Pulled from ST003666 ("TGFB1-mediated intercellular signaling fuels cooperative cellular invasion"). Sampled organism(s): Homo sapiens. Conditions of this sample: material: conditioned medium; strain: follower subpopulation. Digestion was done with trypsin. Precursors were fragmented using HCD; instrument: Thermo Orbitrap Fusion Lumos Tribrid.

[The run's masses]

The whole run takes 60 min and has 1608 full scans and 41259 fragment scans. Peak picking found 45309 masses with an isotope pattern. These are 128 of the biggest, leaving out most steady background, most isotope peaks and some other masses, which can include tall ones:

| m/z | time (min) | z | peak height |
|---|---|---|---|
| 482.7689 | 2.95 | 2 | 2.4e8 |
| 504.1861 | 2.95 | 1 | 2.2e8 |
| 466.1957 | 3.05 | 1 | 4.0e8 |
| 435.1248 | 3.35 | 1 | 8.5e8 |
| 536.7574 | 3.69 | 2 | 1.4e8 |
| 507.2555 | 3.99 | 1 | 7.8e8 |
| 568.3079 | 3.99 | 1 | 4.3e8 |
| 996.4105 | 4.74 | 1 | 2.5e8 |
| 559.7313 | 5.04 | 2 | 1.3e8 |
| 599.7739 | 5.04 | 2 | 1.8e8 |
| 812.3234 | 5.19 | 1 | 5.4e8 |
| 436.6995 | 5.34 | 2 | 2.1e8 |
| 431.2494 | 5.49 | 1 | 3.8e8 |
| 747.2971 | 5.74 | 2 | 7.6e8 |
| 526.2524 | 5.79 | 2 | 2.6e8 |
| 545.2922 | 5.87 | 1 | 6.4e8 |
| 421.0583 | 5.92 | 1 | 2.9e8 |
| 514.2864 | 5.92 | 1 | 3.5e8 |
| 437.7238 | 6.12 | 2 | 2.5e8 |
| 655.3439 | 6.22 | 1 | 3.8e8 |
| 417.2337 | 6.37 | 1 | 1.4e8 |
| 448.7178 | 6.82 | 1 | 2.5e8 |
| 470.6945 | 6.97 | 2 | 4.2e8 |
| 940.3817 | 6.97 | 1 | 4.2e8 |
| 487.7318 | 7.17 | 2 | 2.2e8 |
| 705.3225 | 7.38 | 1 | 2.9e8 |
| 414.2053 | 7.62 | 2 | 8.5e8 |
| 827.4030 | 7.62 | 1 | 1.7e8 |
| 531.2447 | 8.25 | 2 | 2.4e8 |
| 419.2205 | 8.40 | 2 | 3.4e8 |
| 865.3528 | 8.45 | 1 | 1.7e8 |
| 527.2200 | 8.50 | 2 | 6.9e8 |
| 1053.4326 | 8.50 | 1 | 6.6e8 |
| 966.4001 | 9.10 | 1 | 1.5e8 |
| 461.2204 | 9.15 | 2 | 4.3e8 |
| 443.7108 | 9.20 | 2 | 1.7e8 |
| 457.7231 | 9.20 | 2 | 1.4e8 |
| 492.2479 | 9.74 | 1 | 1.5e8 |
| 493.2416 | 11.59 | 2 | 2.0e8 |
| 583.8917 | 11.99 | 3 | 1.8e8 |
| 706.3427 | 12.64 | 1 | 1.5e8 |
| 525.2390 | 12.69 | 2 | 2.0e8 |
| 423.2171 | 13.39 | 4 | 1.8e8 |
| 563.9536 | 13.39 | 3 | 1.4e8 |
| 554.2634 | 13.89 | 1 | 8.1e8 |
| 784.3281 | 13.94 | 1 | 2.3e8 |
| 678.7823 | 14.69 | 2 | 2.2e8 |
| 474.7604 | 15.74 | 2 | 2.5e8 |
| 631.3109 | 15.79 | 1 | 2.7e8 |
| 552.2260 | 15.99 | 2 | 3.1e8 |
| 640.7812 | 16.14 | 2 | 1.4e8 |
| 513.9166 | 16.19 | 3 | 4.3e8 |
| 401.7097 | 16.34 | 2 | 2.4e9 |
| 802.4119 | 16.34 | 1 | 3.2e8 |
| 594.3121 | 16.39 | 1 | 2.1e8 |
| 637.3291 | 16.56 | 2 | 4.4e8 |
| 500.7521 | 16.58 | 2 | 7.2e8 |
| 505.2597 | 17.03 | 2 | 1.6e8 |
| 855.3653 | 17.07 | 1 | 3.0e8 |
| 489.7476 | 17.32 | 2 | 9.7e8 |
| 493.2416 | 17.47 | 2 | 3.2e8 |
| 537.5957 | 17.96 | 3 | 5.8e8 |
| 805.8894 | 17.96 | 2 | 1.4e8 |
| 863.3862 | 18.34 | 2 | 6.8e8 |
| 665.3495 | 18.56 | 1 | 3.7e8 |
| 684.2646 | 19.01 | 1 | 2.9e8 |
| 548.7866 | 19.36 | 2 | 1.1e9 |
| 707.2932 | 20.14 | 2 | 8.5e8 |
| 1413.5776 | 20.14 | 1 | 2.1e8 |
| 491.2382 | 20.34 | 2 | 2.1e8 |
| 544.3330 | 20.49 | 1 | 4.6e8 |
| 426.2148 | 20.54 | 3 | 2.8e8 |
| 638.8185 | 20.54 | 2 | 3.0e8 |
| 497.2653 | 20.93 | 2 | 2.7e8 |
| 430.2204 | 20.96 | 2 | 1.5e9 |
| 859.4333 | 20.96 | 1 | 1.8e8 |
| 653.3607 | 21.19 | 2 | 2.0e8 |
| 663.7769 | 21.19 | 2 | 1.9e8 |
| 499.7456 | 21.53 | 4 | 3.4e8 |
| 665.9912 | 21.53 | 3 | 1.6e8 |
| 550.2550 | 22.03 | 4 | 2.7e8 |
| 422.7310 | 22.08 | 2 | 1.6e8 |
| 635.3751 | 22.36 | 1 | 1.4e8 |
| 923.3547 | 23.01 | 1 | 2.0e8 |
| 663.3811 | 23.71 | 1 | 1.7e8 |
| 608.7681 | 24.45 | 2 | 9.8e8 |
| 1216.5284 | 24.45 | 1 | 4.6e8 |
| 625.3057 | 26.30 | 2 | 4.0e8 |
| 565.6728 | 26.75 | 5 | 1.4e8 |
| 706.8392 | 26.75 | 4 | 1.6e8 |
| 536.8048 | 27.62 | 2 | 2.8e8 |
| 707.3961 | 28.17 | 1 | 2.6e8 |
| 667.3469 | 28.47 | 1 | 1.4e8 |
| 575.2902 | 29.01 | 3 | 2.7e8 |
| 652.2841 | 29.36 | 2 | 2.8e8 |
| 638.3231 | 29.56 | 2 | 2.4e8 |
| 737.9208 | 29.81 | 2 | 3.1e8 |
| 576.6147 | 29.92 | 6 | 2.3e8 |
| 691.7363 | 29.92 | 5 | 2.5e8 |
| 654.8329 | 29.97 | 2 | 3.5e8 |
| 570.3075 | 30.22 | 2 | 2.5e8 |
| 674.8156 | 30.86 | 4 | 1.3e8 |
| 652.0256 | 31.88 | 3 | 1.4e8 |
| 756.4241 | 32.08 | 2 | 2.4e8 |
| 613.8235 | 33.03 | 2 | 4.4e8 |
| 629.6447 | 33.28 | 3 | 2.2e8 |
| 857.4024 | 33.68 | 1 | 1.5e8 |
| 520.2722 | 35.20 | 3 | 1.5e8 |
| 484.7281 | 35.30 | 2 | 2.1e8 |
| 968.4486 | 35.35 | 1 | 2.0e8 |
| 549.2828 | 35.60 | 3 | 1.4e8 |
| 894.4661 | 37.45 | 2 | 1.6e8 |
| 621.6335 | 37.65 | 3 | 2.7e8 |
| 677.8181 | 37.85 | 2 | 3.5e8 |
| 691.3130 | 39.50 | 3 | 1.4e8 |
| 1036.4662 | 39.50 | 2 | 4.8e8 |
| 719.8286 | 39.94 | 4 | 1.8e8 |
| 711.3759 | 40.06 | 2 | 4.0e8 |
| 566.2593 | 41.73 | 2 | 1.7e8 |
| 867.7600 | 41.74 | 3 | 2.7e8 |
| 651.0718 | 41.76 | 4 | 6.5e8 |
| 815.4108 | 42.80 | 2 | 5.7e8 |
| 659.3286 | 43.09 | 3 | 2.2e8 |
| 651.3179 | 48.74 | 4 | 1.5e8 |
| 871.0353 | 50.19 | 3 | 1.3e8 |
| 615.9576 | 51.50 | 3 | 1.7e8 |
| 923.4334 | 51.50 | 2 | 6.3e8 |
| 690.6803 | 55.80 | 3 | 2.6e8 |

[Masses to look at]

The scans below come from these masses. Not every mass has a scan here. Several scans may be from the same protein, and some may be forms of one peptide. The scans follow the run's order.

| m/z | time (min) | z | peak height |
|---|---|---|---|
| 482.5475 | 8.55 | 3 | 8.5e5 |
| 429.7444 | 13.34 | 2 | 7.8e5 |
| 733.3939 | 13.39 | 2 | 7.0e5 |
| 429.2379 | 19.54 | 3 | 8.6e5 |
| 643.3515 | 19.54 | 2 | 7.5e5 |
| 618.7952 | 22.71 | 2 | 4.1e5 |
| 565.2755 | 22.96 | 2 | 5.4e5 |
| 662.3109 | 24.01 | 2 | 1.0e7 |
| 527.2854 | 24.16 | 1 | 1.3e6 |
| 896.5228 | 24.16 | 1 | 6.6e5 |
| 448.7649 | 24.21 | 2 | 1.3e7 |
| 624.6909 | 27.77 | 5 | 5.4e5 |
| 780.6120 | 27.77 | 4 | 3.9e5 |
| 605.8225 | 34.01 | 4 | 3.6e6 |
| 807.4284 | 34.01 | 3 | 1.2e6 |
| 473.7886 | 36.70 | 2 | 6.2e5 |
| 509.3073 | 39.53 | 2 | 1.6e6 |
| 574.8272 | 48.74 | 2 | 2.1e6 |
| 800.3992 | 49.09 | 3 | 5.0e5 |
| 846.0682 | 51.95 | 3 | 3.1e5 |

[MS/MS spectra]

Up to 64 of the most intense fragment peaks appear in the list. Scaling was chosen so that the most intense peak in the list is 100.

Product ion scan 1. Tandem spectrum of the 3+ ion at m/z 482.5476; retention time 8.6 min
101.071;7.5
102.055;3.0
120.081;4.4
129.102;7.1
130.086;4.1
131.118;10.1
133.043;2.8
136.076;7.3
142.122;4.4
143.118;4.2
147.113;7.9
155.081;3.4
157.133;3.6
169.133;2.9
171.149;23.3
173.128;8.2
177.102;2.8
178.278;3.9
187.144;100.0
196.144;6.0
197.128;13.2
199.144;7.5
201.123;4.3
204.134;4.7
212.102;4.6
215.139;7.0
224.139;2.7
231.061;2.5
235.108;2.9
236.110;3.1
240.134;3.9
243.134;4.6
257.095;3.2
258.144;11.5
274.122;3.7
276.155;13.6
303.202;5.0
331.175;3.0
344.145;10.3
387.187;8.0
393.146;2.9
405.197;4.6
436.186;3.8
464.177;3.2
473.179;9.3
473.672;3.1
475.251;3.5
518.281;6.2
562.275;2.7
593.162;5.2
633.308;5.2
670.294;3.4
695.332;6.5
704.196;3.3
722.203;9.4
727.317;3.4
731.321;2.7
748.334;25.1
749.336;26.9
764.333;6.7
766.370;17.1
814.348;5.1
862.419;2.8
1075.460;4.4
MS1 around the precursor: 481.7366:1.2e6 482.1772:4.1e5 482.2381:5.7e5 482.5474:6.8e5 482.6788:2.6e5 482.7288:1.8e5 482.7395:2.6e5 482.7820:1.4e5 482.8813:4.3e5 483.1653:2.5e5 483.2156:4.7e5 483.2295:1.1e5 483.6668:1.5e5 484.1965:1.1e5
Explained peaks: 147.113 = y1, 276.155 = y2, 436.186 = y3, 670.294 = y5, 727.317 = y6, 814.348 = y7, 1075.460 = y10, 274.122 = b2, 129.102 = y1-H2O, 130.086 = y1-NH3, 258.144 = y2-H2O, 102.055 = imm(E), 120.081 = imm(F), 133.043 = imm(C(cam))
Assignment: LC(cam)PGGFSGPHC(cam)EK (90%)
Source protein: Agrin (AGRN, O00468)

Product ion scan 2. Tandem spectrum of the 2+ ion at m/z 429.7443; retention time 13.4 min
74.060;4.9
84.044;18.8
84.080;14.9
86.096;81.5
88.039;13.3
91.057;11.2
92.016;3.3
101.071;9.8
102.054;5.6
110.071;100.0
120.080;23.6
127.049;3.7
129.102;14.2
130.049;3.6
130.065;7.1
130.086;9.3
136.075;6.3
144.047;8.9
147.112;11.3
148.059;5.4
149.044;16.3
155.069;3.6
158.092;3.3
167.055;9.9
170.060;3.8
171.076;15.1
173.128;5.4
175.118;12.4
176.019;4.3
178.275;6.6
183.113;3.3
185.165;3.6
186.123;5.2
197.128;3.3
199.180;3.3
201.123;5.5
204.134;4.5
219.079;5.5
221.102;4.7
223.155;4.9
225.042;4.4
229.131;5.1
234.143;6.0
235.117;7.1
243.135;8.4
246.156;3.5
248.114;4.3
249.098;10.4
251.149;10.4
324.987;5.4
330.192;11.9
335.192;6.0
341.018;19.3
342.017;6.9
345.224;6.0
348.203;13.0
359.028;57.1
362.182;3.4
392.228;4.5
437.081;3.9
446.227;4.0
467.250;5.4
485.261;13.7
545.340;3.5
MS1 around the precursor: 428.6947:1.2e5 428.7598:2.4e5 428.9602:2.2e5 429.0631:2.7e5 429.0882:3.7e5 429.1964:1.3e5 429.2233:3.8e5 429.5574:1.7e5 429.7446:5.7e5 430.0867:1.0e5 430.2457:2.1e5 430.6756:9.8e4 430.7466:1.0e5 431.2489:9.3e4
Explained peaks: none made
Assignment: no confident match

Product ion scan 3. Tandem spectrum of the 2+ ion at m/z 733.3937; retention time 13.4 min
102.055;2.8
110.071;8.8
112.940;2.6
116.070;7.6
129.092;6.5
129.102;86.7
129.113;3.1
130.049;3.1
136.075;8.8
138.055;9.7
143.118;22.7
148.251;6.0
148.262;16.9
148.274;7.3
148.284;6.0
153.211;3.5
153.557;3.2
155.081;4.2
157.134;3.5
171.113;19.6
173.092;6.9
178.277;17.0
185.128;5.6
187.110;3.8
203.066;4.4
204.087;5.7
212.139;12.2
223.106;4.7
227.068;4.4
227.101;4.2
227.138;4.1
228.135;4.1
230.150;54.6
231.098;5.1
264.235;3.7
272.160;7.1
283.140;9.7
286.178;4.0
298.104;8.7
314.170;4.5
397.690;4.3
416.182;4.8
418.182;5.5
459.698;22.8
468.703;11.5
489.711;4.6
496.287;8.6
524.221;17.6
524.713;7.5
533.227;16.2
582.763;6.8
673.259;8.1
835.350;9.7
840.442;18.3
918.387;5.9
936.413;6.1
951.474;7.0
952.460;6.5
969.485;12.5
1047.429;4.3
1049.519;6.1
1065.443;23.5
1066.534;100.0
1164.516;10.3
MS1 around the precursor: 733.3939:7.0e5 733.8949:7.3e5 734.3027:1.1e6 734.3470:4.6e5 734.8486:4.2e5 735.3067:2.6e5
Explained peaks: 116.070 = y1, 314.170 = y3, 840.442 = y7, 969.485 = y8, 1066.534 = y9, 171.113 = b2, 272.160 = b3, 951.474 = y8-H2O, 952.460 = y8-NH3, 143.118 = a2, 496.287 = PELR internal, 102.055 = imm(E), 129.113 = imm(R)
Assignment: AVTKPELRPC(cam)PTP (99%)
Source protein: Agrin (AGRN, O00468)

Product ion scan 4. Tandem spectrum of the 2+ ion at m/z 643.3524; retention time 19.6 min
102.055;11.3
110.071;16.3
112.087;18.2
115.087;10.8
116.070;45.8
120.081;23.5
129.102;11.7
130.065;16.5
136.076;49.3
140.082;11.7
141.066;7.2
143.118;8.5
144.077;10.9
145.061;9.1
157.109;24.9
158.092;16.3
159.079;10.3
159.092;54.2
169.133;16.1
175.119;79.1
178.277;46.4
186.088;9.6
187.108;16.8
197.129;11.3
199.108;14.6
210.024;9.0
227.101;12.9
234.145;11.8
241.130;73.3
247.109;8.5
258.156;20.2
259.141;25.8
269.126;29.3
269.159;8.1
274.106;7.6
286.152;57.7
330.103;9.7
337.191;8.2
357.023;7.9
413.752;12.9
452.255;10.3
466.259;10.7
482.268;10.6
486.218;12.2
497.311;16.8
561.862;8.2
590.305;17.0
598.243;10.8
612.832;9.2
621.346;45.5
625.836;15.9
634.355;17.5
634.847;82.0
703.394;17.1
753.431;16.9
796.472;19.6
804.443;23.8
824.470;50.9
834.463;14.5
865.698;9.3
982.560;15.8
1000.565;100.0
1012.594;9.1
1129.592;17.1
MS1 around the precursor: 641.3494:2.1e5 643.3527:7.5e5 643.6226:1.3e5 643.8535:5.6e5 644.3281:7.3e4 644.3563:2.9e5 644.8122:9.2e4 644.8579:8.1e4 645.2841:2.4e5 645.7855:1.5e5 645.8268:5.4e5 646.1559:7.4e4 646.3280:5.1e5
Explained peaks: 175.119 = y1, 590.305 = y5, 703.394 = y6, 804.443 = y7, 452.255 = y8(2+), 1000.565 = y9, 1129.592 = y10, 286.152 = b2, 482.268 = b4, 753.431 = b7, 824.470 = b8, 157.109 = y1-H2O, 158.092 = y1-NH3, 259.141 = y2-NH3, 982.560 = y9-H2O, 269.126 = b2-NH3, 258.156 = a2, 796.472 = a8, 634.355 = prec-H2O(2+), 634.847 = prec-NH3(2+), 169.133 = PV-CO internal, 197.129 = PV internal, 199.108 = EP-CO internal, 227.101 = EP internal, 102.055 = imm(E), 112.087 = imm(R-NH3), 159.092 = imm(W)
Assignment: REPVTLGAWTR (99%)
Source protein: Agrin (AGRN, O00468)

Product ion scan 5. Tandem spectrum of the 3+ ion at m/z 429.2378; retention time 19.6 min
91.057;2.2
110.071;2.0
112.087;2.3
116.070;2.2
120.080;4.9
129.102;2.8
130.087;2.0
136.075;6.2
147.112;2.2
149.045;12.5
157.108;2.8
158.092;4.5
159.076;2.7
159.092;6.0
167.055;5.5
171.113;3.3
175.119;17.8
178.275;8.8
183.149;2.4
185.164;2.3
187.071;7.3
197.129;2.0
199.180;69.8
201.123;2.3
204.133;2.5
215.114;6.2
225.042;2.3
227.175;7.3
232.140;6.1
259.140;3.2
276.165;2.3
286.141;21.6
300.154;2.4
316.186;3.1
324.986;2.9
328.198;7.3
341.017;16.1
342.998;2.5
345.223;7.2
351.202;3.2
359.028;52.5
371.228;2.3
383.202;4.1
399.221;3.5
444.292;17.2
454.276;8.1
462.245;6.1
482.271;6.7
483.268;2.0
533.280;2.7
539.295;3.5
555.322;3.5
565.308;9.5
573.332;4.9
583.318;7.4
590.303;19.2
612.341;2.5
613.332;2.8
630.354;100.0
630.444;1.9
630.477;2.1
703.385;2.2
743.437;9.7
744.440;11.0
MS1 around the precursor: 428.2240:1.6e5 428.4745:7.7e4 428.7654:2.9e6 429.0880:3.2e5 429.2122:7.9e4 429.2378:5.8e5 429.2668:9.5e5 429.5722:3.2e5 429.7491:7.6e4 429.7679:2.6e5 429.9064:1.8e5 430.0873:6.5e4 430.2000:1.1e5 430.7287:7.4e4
The same neutral mass as scan 4, at another charge and at about the same time. Shared peaks include that scan's b4, y1, y5 and y6.
Explained peaks: 175.119 = y1, 276.165 = y2, 462.245 = y3, 533.280 = y4, 590.303 = y5, 703.385 = y6, 383.202 = b3, 482.271 = b4, 583.318 = b5, 157.108 = y1-H2O, 158.092 = y1-NH3, 259.140 = y2-NH3, 454.276 = a4, 555.322 = a5, 112.087 = imm(R-NH3), 159.092 = imm(W)
Assignment: REPVTLGAWTR (99%)
Source protein: Agrin (AGRN, O00468)

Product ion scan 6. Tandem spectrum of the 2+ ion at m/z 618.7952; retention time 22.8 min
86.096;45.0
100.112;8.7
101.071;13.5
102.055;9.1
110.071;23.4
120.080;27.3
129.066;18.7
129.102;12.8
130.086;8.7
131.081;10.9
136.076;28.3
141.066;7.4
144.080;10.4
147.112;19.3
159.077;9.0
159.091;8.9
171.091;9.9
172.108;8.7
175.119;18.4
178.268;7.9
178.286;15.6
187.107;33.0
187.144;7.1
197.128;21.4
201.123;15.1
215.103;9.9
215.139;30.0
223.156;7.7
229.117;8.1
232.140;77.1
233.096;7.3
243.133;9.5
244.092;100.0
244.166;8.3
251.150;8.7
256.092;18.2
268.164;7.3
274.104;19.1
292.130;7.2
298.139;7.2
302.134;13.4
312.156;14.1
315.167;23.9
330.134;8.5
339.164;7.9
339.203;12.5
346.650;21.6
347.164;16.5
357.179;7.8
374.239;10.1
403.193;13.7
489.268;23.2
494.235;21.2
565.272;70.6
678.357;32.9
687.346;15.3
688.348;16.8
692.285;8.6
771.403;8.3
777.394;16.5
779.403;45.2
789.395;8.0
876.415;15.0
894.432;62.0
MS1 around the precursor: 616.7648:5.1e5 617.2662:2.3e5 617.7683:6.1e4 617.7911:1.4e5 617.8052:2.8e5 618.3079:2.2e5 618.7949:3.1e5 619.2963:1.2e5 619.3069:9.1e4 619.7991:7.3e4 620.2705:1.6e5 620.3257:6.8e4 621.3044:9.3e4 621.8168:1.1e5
Explained peaks: 175.119 = y1, 232.140 = y2, 347.164 = y3, 494.235 = y4, 565.272 = y5, 678.357 = y6, 779.403 = y7, 894.432 = y8, 129.066 = b2, 244.092 = b3, 876.415 = y8-H2O, 101.071 = a2, 187.107 = DV-CO internal, 187.144 = TL-CO internal, 197.128 = TL-H2O internal, 215.103 = DV internal, 215.139 = TL internal, 86.096 = imm(L/I), 120.080 = imm(F)
Assignment: AGDVDTLAFDGR (99%)
Source protein: Agrin (AGRN, O00468)

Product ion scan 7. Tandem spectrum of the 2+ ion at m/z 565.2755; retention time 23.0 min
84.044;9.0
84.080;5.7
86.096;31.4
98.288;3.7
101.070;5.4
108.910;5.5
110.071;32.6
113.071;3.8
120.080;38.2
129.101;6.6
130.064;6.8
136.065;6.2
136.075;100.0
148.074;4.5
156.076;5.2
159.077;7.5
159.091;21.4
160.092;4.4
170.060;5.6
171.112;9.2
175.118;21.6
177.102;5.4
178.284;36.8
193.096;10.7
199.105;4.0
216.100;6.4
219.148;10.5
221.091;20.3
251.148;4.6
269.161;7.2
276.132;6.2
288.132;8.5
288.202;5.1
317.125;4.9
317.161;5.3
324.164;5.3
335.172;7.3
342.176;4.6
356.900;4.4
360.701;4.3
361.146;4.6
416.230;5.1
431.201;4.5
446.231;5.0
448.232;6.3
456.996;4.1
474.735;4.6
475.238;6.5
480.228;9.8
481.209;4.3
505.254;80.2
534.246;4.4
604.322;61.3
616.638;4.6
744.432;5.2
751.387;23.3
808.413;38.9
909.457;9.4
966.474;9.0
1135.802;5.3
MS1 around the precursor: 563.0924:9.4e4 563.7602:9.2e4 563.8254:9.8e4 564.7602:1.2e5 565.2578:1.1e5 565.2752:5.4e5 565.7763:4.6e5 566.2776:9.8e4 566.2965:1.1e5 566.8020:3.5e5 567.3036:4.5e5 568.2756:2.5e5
Explained peaks: 175.118 = y1, 288.202 = y2, 448.232 = y3, 505.254 = y4, 604.322 = y5, 751.387 = y6, 808.413 = y7, 909.457 = y8, 966.474 = y9, 221.091 = b2, 431.201 = y3-NH3, 446.231 = y8-H2O(2+), 474.735 = y9-H2O(2+), 361.146 = b4-H2O, 193.096 = a2, 159.077 = GT internal, 317.125 = VGC(cam) internal, 86.096 = imm(L/I), 120.080 = imm(F), 136.075 = imm(Y)
Assignment: YGTGFVGC(cam)LR (99%)
Source protein: Agrin (AGRN, O00468)

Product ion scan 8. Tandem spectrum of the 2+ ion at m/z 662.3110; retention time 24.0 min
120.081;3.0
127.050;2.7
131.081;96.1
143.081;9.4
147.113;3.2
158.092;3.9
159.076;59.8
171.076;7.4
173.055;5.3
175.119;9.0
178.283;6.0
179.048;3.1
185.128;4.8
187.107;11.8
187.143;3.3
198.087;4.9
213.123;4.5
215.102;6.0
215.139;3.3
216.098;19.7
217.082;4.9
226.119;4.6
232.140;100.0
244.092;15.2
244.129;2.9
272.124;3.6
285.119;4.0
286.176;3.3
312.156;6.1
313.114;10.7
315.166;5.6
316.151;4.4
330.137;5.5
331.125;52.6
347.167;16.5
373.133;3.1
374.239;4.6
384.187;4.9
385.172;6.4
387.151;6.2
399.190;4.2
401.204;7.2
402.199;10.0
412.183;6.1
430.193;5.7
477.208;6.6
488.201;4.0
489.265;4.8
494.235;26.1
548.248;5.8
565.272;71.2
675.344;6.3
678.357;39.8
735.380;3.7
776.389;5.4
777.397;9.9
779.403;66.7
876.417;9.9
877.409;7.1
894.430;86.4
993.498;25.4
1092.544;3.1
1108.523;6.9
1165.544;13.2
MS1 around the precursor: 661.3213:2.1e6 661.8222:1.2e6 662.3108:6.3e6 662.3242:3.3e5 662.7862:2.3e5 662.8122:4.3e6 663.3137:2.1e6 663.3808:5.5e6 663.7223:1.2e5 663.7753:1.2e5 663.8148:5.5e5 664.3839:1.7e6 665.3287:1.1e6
Compared with scan 6, this peptide measures about 87.03 Da heavier. The peaks in common include that scan's y1, y2, y3, y4, y5, y6, y7 and y8. Moved by the same mass: scan 6's b2 to 216.098 (b3 here), b3 to 331.125 (b4 here).
Explained peaks: 175.119 = y1, 232.140 = y2, 347.167 = y3, 494.235 = y4, 565.272 = y5, 678.357 = y6, 779.403 = y7, 894.430 = y8, 993.498 = y9, 1108.523 = y10, 1165.544 = y11, 159.076 = b2, 216.098 = b3, 331.125 = b4, 430.193 = b5, 158.092 = y1-NH3, 330.137 = y3-NH3, 477.208 = y4-NH3, 548.248 = y5-NH3, 876.417 = y8-H2O, 877.409 = y8-NH3, 198.087 = b3-H2O, 313.114 = b4-H2O, 412.183 = b5-H2O, 131.081 = a2, 402.199 = a5, 173.055 = GD internal, 185.128 = LA internal, 187.107 = DV-CO internal, 187.143 = TL-CO internal, 215.102 = DV internal, 215.139 = TL internal, 217.082 = DT internal, 244.092 = AGD internal, 272.124 = GDV internal, 286.176 = TLA internal, 316.151 = VDT internal, 387.151 = GDVD internal, 401.204 = DTLA internal, 120.081 = imm(F)
Assignment: SAGDVDTLAFDGR (99%)
Source protein: Agrin (AGRN, O00468)

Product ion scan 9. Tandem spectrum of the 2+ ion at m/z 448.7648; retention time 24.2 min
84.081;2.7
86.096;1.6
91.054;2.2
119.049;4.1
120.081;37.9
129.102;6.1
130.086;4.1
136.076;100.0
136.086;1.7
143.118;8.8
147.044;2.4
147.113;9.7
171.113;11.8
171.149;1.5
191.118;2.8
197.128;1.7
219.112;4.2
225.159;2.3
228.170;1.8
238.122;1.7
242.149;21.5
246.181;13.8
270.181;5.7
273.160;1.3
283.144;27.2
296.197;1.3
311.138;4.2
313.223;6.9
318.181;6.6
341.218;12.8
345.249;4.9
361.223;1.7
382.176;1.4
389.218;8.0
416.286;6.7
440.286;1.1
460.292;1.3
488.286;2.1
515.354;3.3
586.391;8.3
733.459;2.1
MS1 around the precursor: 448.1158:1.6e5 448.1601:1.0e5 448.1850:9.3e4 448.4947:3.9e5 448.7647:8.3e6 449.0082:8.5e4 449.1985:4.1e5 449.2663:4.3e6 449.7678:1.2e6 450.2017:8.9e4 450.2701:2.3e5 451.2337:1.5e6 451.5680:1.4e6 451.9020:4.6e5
Explained peaks: 147.113 = y1, 246.181 = y2, 242.149 = b3, 389.218 = b4, 488.286 = b5, 129.102 = y1-H2O, 130.086 = y1-NH3, 228.170 = y2-H2O, 361.223 = a4, 460.292 = a5, 143.118 = IG-CO internal, 171.113 = IG internal, 318.181 = IGF internal, 84.081 = imm(K-NH3), 86.096 = imm(L/I), 120.081 = imm(F), 136.076 = imm(Y)
Assignment: AIGFVYVK (95%)
Source protein: Hemicentin-1 (HMCN1, Q96RW7)

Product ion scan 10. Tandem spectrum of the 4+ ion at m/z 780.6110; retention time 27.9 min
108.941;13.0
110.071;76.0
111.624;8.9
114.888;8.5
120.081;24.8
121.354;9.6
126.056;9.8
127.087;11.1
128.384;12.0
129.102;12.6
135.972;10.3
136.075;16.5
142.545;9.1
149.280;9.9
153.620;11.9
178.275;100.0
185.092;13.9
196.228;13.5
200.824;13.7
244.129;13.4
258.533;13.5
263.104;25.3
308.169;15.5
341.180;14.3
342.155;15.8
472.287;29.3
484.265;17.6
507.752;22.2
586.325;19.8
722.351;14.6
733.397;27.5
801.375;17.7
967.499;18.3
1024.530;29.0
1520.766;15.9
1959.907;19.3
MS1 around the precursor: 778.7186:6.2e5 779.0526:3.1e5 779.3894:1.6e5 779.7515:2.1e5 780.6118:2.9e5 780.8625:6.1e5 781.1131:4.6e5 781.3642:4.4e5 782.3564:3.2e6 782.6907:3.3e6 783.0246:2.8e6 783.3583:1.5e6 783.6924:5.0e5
Explained peaks: 472.287 = y4, 586.325 = y5, 733.397 = y6, 967.499 = y8, 484.265 = y8(2+), 1024.530 = y9, 722.351 = y13(2+), 308.169 = b3, 507.752 = b9(2+), 801.375 = b15-H2O(2+), 342.155 = HGF internal, 110.071 = imm(H), 120.081 = imm(F)
Assignment: GLHGFHVHEFGDNTAGC(cam)TSAGPHFNPLSR (90%)
Source protein: Superoxide dismutase [Cu-Zn] (SOD1, P00441)

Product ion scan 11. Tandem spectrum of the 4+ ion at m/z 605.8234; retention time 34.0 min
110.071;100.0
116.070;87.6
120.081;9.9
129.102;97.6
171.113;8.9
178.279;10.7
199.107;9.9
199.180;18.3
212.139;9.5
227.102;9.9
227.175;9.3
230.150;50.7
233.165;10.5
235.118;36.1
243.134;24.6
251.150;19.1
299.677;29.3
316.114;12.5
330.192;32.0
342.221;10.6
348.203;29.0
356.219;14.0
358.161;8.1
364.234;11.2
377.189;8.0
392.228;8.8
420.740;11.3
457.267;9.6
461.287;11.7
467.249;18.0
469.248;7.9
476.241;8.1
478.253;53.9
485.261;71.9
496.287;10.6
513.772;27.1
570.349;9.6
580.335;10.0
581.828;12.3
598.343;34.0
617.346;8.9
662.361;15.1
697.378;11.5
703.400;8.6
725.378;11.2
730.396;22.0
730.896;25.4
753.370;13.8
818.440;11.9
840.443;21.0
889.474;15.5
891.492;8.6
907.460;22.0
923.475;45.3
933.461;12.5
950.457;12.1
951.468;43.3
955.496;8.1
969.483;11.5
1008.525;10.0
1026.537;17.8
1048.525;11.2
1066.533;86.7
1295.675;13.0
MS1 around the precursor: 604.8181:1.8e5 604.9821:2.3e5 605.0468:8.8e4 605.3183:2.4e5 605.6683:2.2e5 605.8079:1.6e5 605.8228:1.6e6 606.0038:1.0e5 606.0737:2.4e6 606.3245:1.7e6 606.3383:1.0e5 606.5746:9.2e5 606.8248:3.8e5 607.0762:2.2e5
Against scan 3, this peptide measures about 954.49 Da heavier. The peaks in common include scan 3's y1, y7, y8 and y9.
Explained peaks: 116.070 = y1, 840.443 = y7, 969.483 = y8, 1066.533 = y9, 1295.675 = y11, 235.118 = b2, 348.203 = b3, 485.261 = b4, 243.134 = b4(2+), 598.343 = b5, 299.677 = b5(2+), 356.219 = b6(2+), 420.740 = b7(2+), 955.496 = b8, 478.253 = b8(2+), 1026.537 = b9, 513.772 = b9(2+), 617.346 = b16(3+), 199.107 = y2-H2O, 951.468 = y8-H2O, 476.241 = y8-H2O(2+), 1048.525 = y9-H2O, 330.192 = b3-H2O, 467.249 = b4-H2O, 580.335 = b5-H2O, 469.248 = b8-H2O(2+), 1008.525 = b9-H2O, 457.267 = a4, 570.349 = a5, 171.113 = AV internal, 199.180 = LL-CO internal, 212.139 = TK-H2O internal, 227.102 = PE internal, 227.175 = LL internal, 230.150 = TK internal, 251.150 = LH internal, 316.114 = EDA internal, 358.161 = LED internal, 364.234 = LHL internal, 461.287 = PLHL internal, 496.287 = PELR internal, 753.370 = PELRPC(cam) internal, 110.071 = imm(H)
Assignment: HPLHLLEDAVTKPELRPC(cam)PTP (99%)
Source protein: Agrin (AGRN, O00468)

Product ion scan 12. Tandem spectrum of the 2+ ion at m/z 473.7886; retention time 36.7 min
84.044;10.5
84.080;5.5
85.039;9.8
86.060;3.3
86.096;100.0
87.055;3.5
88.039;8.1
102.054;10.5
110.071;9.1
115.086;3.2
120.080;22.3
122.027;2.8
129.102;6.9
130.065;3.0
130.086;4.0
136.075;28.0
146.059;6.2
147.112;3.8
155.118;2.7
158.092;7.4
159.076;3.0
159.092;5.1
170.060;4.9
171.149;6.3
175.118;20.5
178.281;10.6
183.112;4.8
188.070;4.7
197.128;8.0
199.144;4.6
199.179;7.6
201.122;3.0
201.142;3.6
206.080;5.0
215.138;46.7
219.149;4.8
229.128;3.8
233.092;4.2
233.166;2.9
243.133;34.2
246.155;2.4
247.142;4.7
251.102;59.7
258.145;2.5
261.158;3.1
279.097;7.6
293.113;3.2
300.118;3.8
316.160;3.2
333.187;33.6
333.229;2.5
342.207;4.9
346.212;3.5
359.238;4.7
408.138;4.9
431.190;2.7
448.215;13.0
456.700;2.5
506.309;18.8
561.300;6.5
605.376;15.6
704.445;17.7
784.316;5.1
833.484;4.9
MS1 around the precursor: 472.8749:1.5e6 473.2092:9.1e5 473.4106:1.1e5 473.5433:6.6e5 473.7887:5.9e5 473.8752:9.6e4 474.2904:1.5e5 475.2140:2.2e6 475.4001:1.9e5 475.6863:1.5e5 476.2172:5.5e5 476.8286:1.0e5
Explained peaks: 175.118 = y1, 246.155 = y2, 359.238 = y3, 506.309 = y4, 605.376 = y5, 704.445 = y6, 833.484 = y7, 243.133 = b2, 158.092 = y1-NH3, 229.128 = y2-NH3, 215.138 = a2, 171.149 = VV-CO internal, 199.144 = VV internal, 219.149 = VF-CO internal, 233.166 = FL-CO internal, 247.142 = VF internal, 261.158 = FL internal, 346.212 = VVF internal, 84.044 = imm(E-H2O), 86.096 = imm(L/I), 102.054 = imm(E), 120.080 = imm(F)
Assignment: LEVVFLAR (99%)
Source protein: Agrin (AGRN, O00468)

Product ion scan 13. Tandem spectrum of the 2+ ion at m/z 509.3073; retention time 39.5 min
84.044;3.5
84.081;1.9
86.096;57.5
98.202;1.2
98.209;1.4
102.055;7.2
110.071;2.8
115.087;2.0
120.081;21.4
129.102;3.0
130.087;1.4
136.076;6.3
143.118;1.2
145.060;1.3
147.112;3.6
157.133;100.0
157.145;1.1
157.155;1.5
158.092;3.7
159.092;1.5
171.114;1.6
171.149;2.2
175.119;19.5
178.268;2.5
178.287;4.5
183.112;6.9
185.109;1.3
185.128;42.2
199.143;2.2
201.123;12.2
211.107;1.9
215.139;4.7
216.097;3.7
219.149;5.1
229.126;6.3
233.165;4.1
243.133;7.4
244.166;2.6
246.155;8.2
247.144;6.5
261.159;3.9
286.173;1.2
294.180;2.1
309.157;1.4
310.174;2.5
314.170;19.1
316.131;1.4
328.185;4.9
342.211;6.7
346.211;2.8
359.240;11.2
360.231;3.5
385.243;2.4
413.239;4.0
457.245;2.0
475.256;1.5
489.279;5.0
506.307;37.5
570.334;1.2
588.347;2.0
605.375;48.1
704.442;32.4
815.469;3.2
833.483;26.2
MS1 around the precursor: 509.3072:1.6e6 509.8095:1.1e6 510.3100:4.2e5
Against scan 12, the neutral mass is about 71.04 Da heavier. The peaks in common include that scan's y1, y2, y3, y4, y5, y6 and y7. Moved by the same mass: that scan's b2 to 314.170 (b3 here).
Explained peaks: 175.119 = y1, 246.155 = y2, 359.240 = y3, 506.307 = y4, 605.375 = y5, 704.442 = y6, 833.483 = y7, 185.128 = b2, 314.170 = b3, 413.239 = b4, 158.092 = y1-NH3, 229.126 = y2-NH3, 342.211 = y3-NH3, 489.279 = y4-NH3, 588.347 = y5-NH3, 815.469 = y7-H2O, 157.133 = a2, 286.173 = a3, 385.243 = a4, 171.149 = VV-CO internal, 199.143 = VV internal, 215.139 = LE-CO internal, 219.149 = VF-CO internal, 233.165 = FL-CO internal, 243.133 = LE internal, 247.144 = VF internal, 261.159 = FL internal, 310.174 = EVV-H2O internal, 328.185 = EVV internal, 346.211 = VVF internal, 475.256 = EVVF internal, 84.044 = imm(E-H2O), 86.096 = imm(L/I), 102.055 = imm(E), 120.081 = imm(F)
Assignment: ALEVVFLAR (99%)
Source protein: Agrin (AGRN, O00468)

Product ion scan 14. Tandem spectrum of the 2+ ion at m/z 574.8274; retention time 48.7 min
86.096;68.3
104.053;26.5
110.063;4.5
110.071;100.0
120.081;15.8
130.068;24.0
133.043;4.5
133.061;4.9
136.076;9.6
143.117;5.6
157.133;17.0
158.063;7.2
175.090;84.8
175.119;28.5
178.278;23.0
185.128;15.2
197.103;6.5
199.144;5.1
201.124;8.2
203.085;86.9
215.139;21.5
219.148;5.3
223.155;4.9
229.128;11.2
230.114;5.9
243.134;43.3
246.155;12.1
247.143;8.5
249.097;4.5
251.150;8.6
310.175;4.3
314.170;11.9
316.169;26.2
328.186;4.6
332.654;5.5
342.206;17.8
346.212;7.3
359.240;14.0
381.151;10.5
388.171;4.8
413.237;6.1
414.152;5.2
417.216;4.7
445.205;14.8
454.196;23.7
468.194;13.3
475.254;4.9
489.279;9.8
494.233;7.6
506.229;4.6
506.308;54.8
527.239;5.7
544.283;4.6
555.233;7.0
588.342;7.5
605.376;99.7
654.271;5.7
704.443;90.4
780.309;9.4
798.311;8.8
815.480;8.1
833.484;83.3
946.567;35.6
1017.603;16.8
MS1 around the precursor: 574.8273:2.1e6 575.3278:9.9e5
Compared with scan 13, the neutral mass is about 131.04 Da heavier. Recurring here: scan 13's y1, y2, y3, y4, y5, y6 and y7. Shifted by that mass: that scan's b2 to 316.169 (b3 here), b3 to 445.205 (b4 here), b4 to 544.283 (b5 here).
Explained peaks: 175.119 = y1, 246.155 = y2, 359.240 = y3, 506.308 = y4, 605.376 = y5, 704.443 = y6, 833.484 = y7, 946.567 = y8, 1017.603 = y9, 203.085 = b2, 316.169 = b3, 445.205 = b4, 544.283 = b5, 229.128 = y2-NH3, 489.279 = y4-NH3, 588.342 = y5-NH3, 815.480 = y7-H2O, 175.090 = a2, 417.216 = a4, 157.133 = AL-CO internal, 185.128 = AL internal, 199.144 = VV internal, 215.139 = LE-CO internal, 219.148 = VF-CO internal, 243.134 = LE internal, 247.143 = VF internal, 310.175 = EVV-H2O internal, 314.170 = ALE internal, 328.186 = EVV internal, 346.212 = VVF internal, 413.237 = ALEV internal, 475.254 = EVVF internal, 86.096 = imm(L/I), 104.053 = imm(M), 120.081 = imm(F)
Assignment: MALEVVFLAR (99%)
Source protein: Agrin (AGRN, O00468)

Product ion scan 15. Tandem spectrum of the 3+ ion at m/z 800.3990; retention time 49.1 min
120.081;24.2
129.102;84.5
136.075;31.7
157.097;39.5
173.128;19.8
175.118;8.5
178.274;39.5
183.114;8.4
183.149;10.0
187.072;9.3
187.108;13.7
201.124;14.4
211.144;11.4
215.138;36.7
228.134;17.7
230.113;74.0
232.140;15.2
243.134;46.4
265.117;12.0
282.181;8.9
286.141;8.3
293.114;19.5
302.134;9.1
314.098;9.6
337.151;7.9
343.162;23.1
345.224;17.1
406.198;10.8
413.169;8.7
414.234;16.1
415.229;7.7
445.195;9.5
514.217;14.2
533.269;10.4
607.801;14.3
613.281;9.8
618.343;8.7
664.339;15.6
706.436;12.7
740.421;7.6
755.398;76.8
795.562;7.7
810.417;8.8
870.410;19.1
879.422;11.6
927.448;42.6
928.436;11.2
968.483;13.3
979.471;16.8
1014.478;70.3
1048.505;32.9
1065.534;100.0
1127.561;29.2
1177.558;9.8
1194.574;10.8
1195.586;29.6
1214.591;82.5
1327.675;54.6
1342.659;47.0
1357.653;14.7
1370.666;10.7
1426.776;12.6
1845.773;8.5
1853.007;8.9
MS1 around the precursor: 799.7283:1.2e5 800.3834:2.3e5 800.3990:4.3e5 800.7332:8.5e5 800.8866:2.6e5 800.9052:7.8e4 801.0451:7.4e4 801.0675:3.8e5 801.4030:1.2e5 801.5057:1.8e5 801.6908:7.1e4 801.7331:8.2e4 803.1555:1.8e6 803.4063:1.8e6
Explained peaks: 175.118 = y1, 232.140 = y2, 345.224 = y3, 618.343 = y5, 755.398 = y6, 927.448 = y8, 1014.478 = y9, 1127.561 = y10, 1214.591 = y11, 607.801 = y11(2+), 1327.675 = y12, 664.339 = y12(2+), 879.422 = y16(2+), 157.097 = b2, 228.134 = b3, 343.162 = b4, 129.102 = a2, 173.128 = SI-CO internal, 183.114 = SI-H2O internal, 187.072 = AD internal, 187.108 = VS internal, 201.124 = SI internal, 215.138 = IE-CO internal, 243.134 = IE internal, 286.141 = VAD internal, 302.134 = DVS internal, 445.195 = SIED internal
Assignment: GVADVSIEDSVISLSGDHC(cam)IIGR (99%)
Source protein: Superoxide dismutase [Cu-Zn] (SOD1, P00441)

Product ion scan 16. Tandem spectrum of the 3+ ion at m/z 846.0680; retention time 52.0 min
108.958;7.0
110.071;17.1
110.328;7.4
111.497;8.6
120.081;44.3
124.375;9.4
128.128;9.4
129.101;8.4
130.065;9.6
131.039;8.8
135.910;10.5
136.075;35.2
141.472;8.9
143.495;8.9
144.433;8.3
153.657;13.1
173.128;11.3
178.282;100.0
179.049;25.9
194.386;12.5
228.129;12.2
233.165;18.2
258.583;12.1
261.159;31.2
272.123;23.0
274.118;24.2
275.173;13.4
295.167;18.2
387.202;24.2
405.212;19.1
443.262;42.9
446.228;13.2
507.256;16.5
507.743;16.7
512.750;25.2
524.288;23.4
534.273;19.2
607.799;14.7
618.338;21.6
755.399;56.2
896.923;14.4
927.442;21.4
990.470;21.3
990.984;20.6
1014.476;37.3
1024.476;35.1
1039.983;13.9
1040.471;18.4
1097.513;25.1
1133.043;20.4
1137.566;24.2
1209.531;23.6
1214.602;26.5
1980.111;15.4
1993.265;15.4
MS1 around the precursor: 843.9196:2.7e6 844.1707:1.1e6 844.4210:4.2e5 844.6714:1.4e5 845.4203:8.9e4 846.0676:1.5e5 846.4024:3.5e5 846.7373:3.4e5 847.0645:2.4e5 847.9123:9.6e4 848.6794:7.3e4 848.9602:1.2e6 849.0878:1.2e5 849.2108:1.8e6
Explained peaks: 618.338 = y5, 755.399 = y6, 927.442 = y8, 1014.476 = y9, 507.743 = y9(2+), 1214.602 = y11, 607.799 = y11(2+), 990.470 = y18(2+), 1097.513 = y20(2+), 1133.043 = y21(2+), 272.123 = b3, 1209.531 = b12, 110.071 = imm(H)
Assignment: DGVADVSIEDSVISLSGDHC(cam)IIGR and a sodium ion in place of a proton (+21.982 Da), position not fixed by the fragments (40%); alternatively something unlisted (60%)
Source protein: Superoxide dismutase [Cu-Zn] (SOD1, P00441), if the peptide is right

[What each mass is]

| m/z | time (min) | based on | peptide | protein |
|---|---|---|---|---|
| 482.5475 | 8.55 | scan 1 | LC(cam)PGGFSGPHC(cam)EK | AGRN |
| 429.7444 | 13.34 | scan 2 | not assigned | - |
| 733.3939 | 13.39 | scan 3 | AVTKPELRPC(cam)PTP | AGRN |
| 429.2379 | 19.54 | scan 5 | REPVTLGAWTR | AGRN |
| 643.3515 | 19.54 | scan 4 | REPVTLGAWTR | AGRN |
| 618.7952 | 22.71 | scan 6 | AGDVDTLAFDGR | AGRN |
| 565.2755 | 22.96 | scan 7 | YGTGFVGC(cam)LR | AGRN |
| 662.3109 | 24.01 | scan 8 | SAGDVDTLAFDGR | AGRN |
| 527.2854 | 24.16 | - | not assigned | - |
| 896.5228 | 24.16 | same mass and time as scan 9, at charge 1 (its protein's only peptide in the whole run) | AIGFVYVK | HMCN1 (rests on one peptide) |
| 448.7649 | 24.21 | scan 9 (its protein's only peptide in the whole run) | AIGFVYVK | HMCN1 (rests on one peptide) |
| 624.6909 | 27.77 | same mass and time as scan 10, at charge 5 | GLHGFHVHEFGDNTAGC(cam)TSAGPHFNPLSR | SOD1 |
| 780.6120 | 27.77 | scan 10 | GLHGFHVHEFGDNTAGC(cam)TSAGPHFNPLSR | SOD1 |
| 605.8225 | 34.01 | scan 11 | HPLHLLEDAVTKPELRPC(cam)PTP | AGRN |
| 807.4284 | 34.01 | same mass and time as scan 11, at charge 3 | HPLHLLEDAVTKPELRPC(cam)PTP | AGRN |
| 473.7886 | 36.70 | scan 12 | LEVVFLAR | AGRN |
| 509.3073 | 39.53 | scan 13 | ALEVVFLAR | AGRN |
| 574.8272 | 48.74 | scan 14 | MALEVVFLAR | AGRN |
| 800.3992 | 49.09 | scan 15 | GVADVSIEDSVISLSGDHC(cam)IIGR | SOD1 |
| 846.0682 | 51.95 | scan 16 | DGVADVSIEDSVISLSGDHC(cam)IIGR with a sodium ion in place of a proton (+21.982 Da) (unlocalised) (only a guess) | SOD1, if the peptide is right |

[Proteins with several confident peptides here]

- Scans 1, 3, 4, 5, 6, 7, 8, 11, 12, 13 and 14: 10 peptides of Agrin (AGRN, O00468). These scans cover residues 1662-1671, 1716-1726, 1846-1858, 1864-1876, 2032-2041 and 2048-2068 of its 2068 residues.
- Scans 10 and 15: 2 peptides of Superoxide dismutase [Cu-Zn] (SOD1, P00441). These scans cover residues 42-70 and 94-116 of its 154 residues. Scan 16 may belong here too.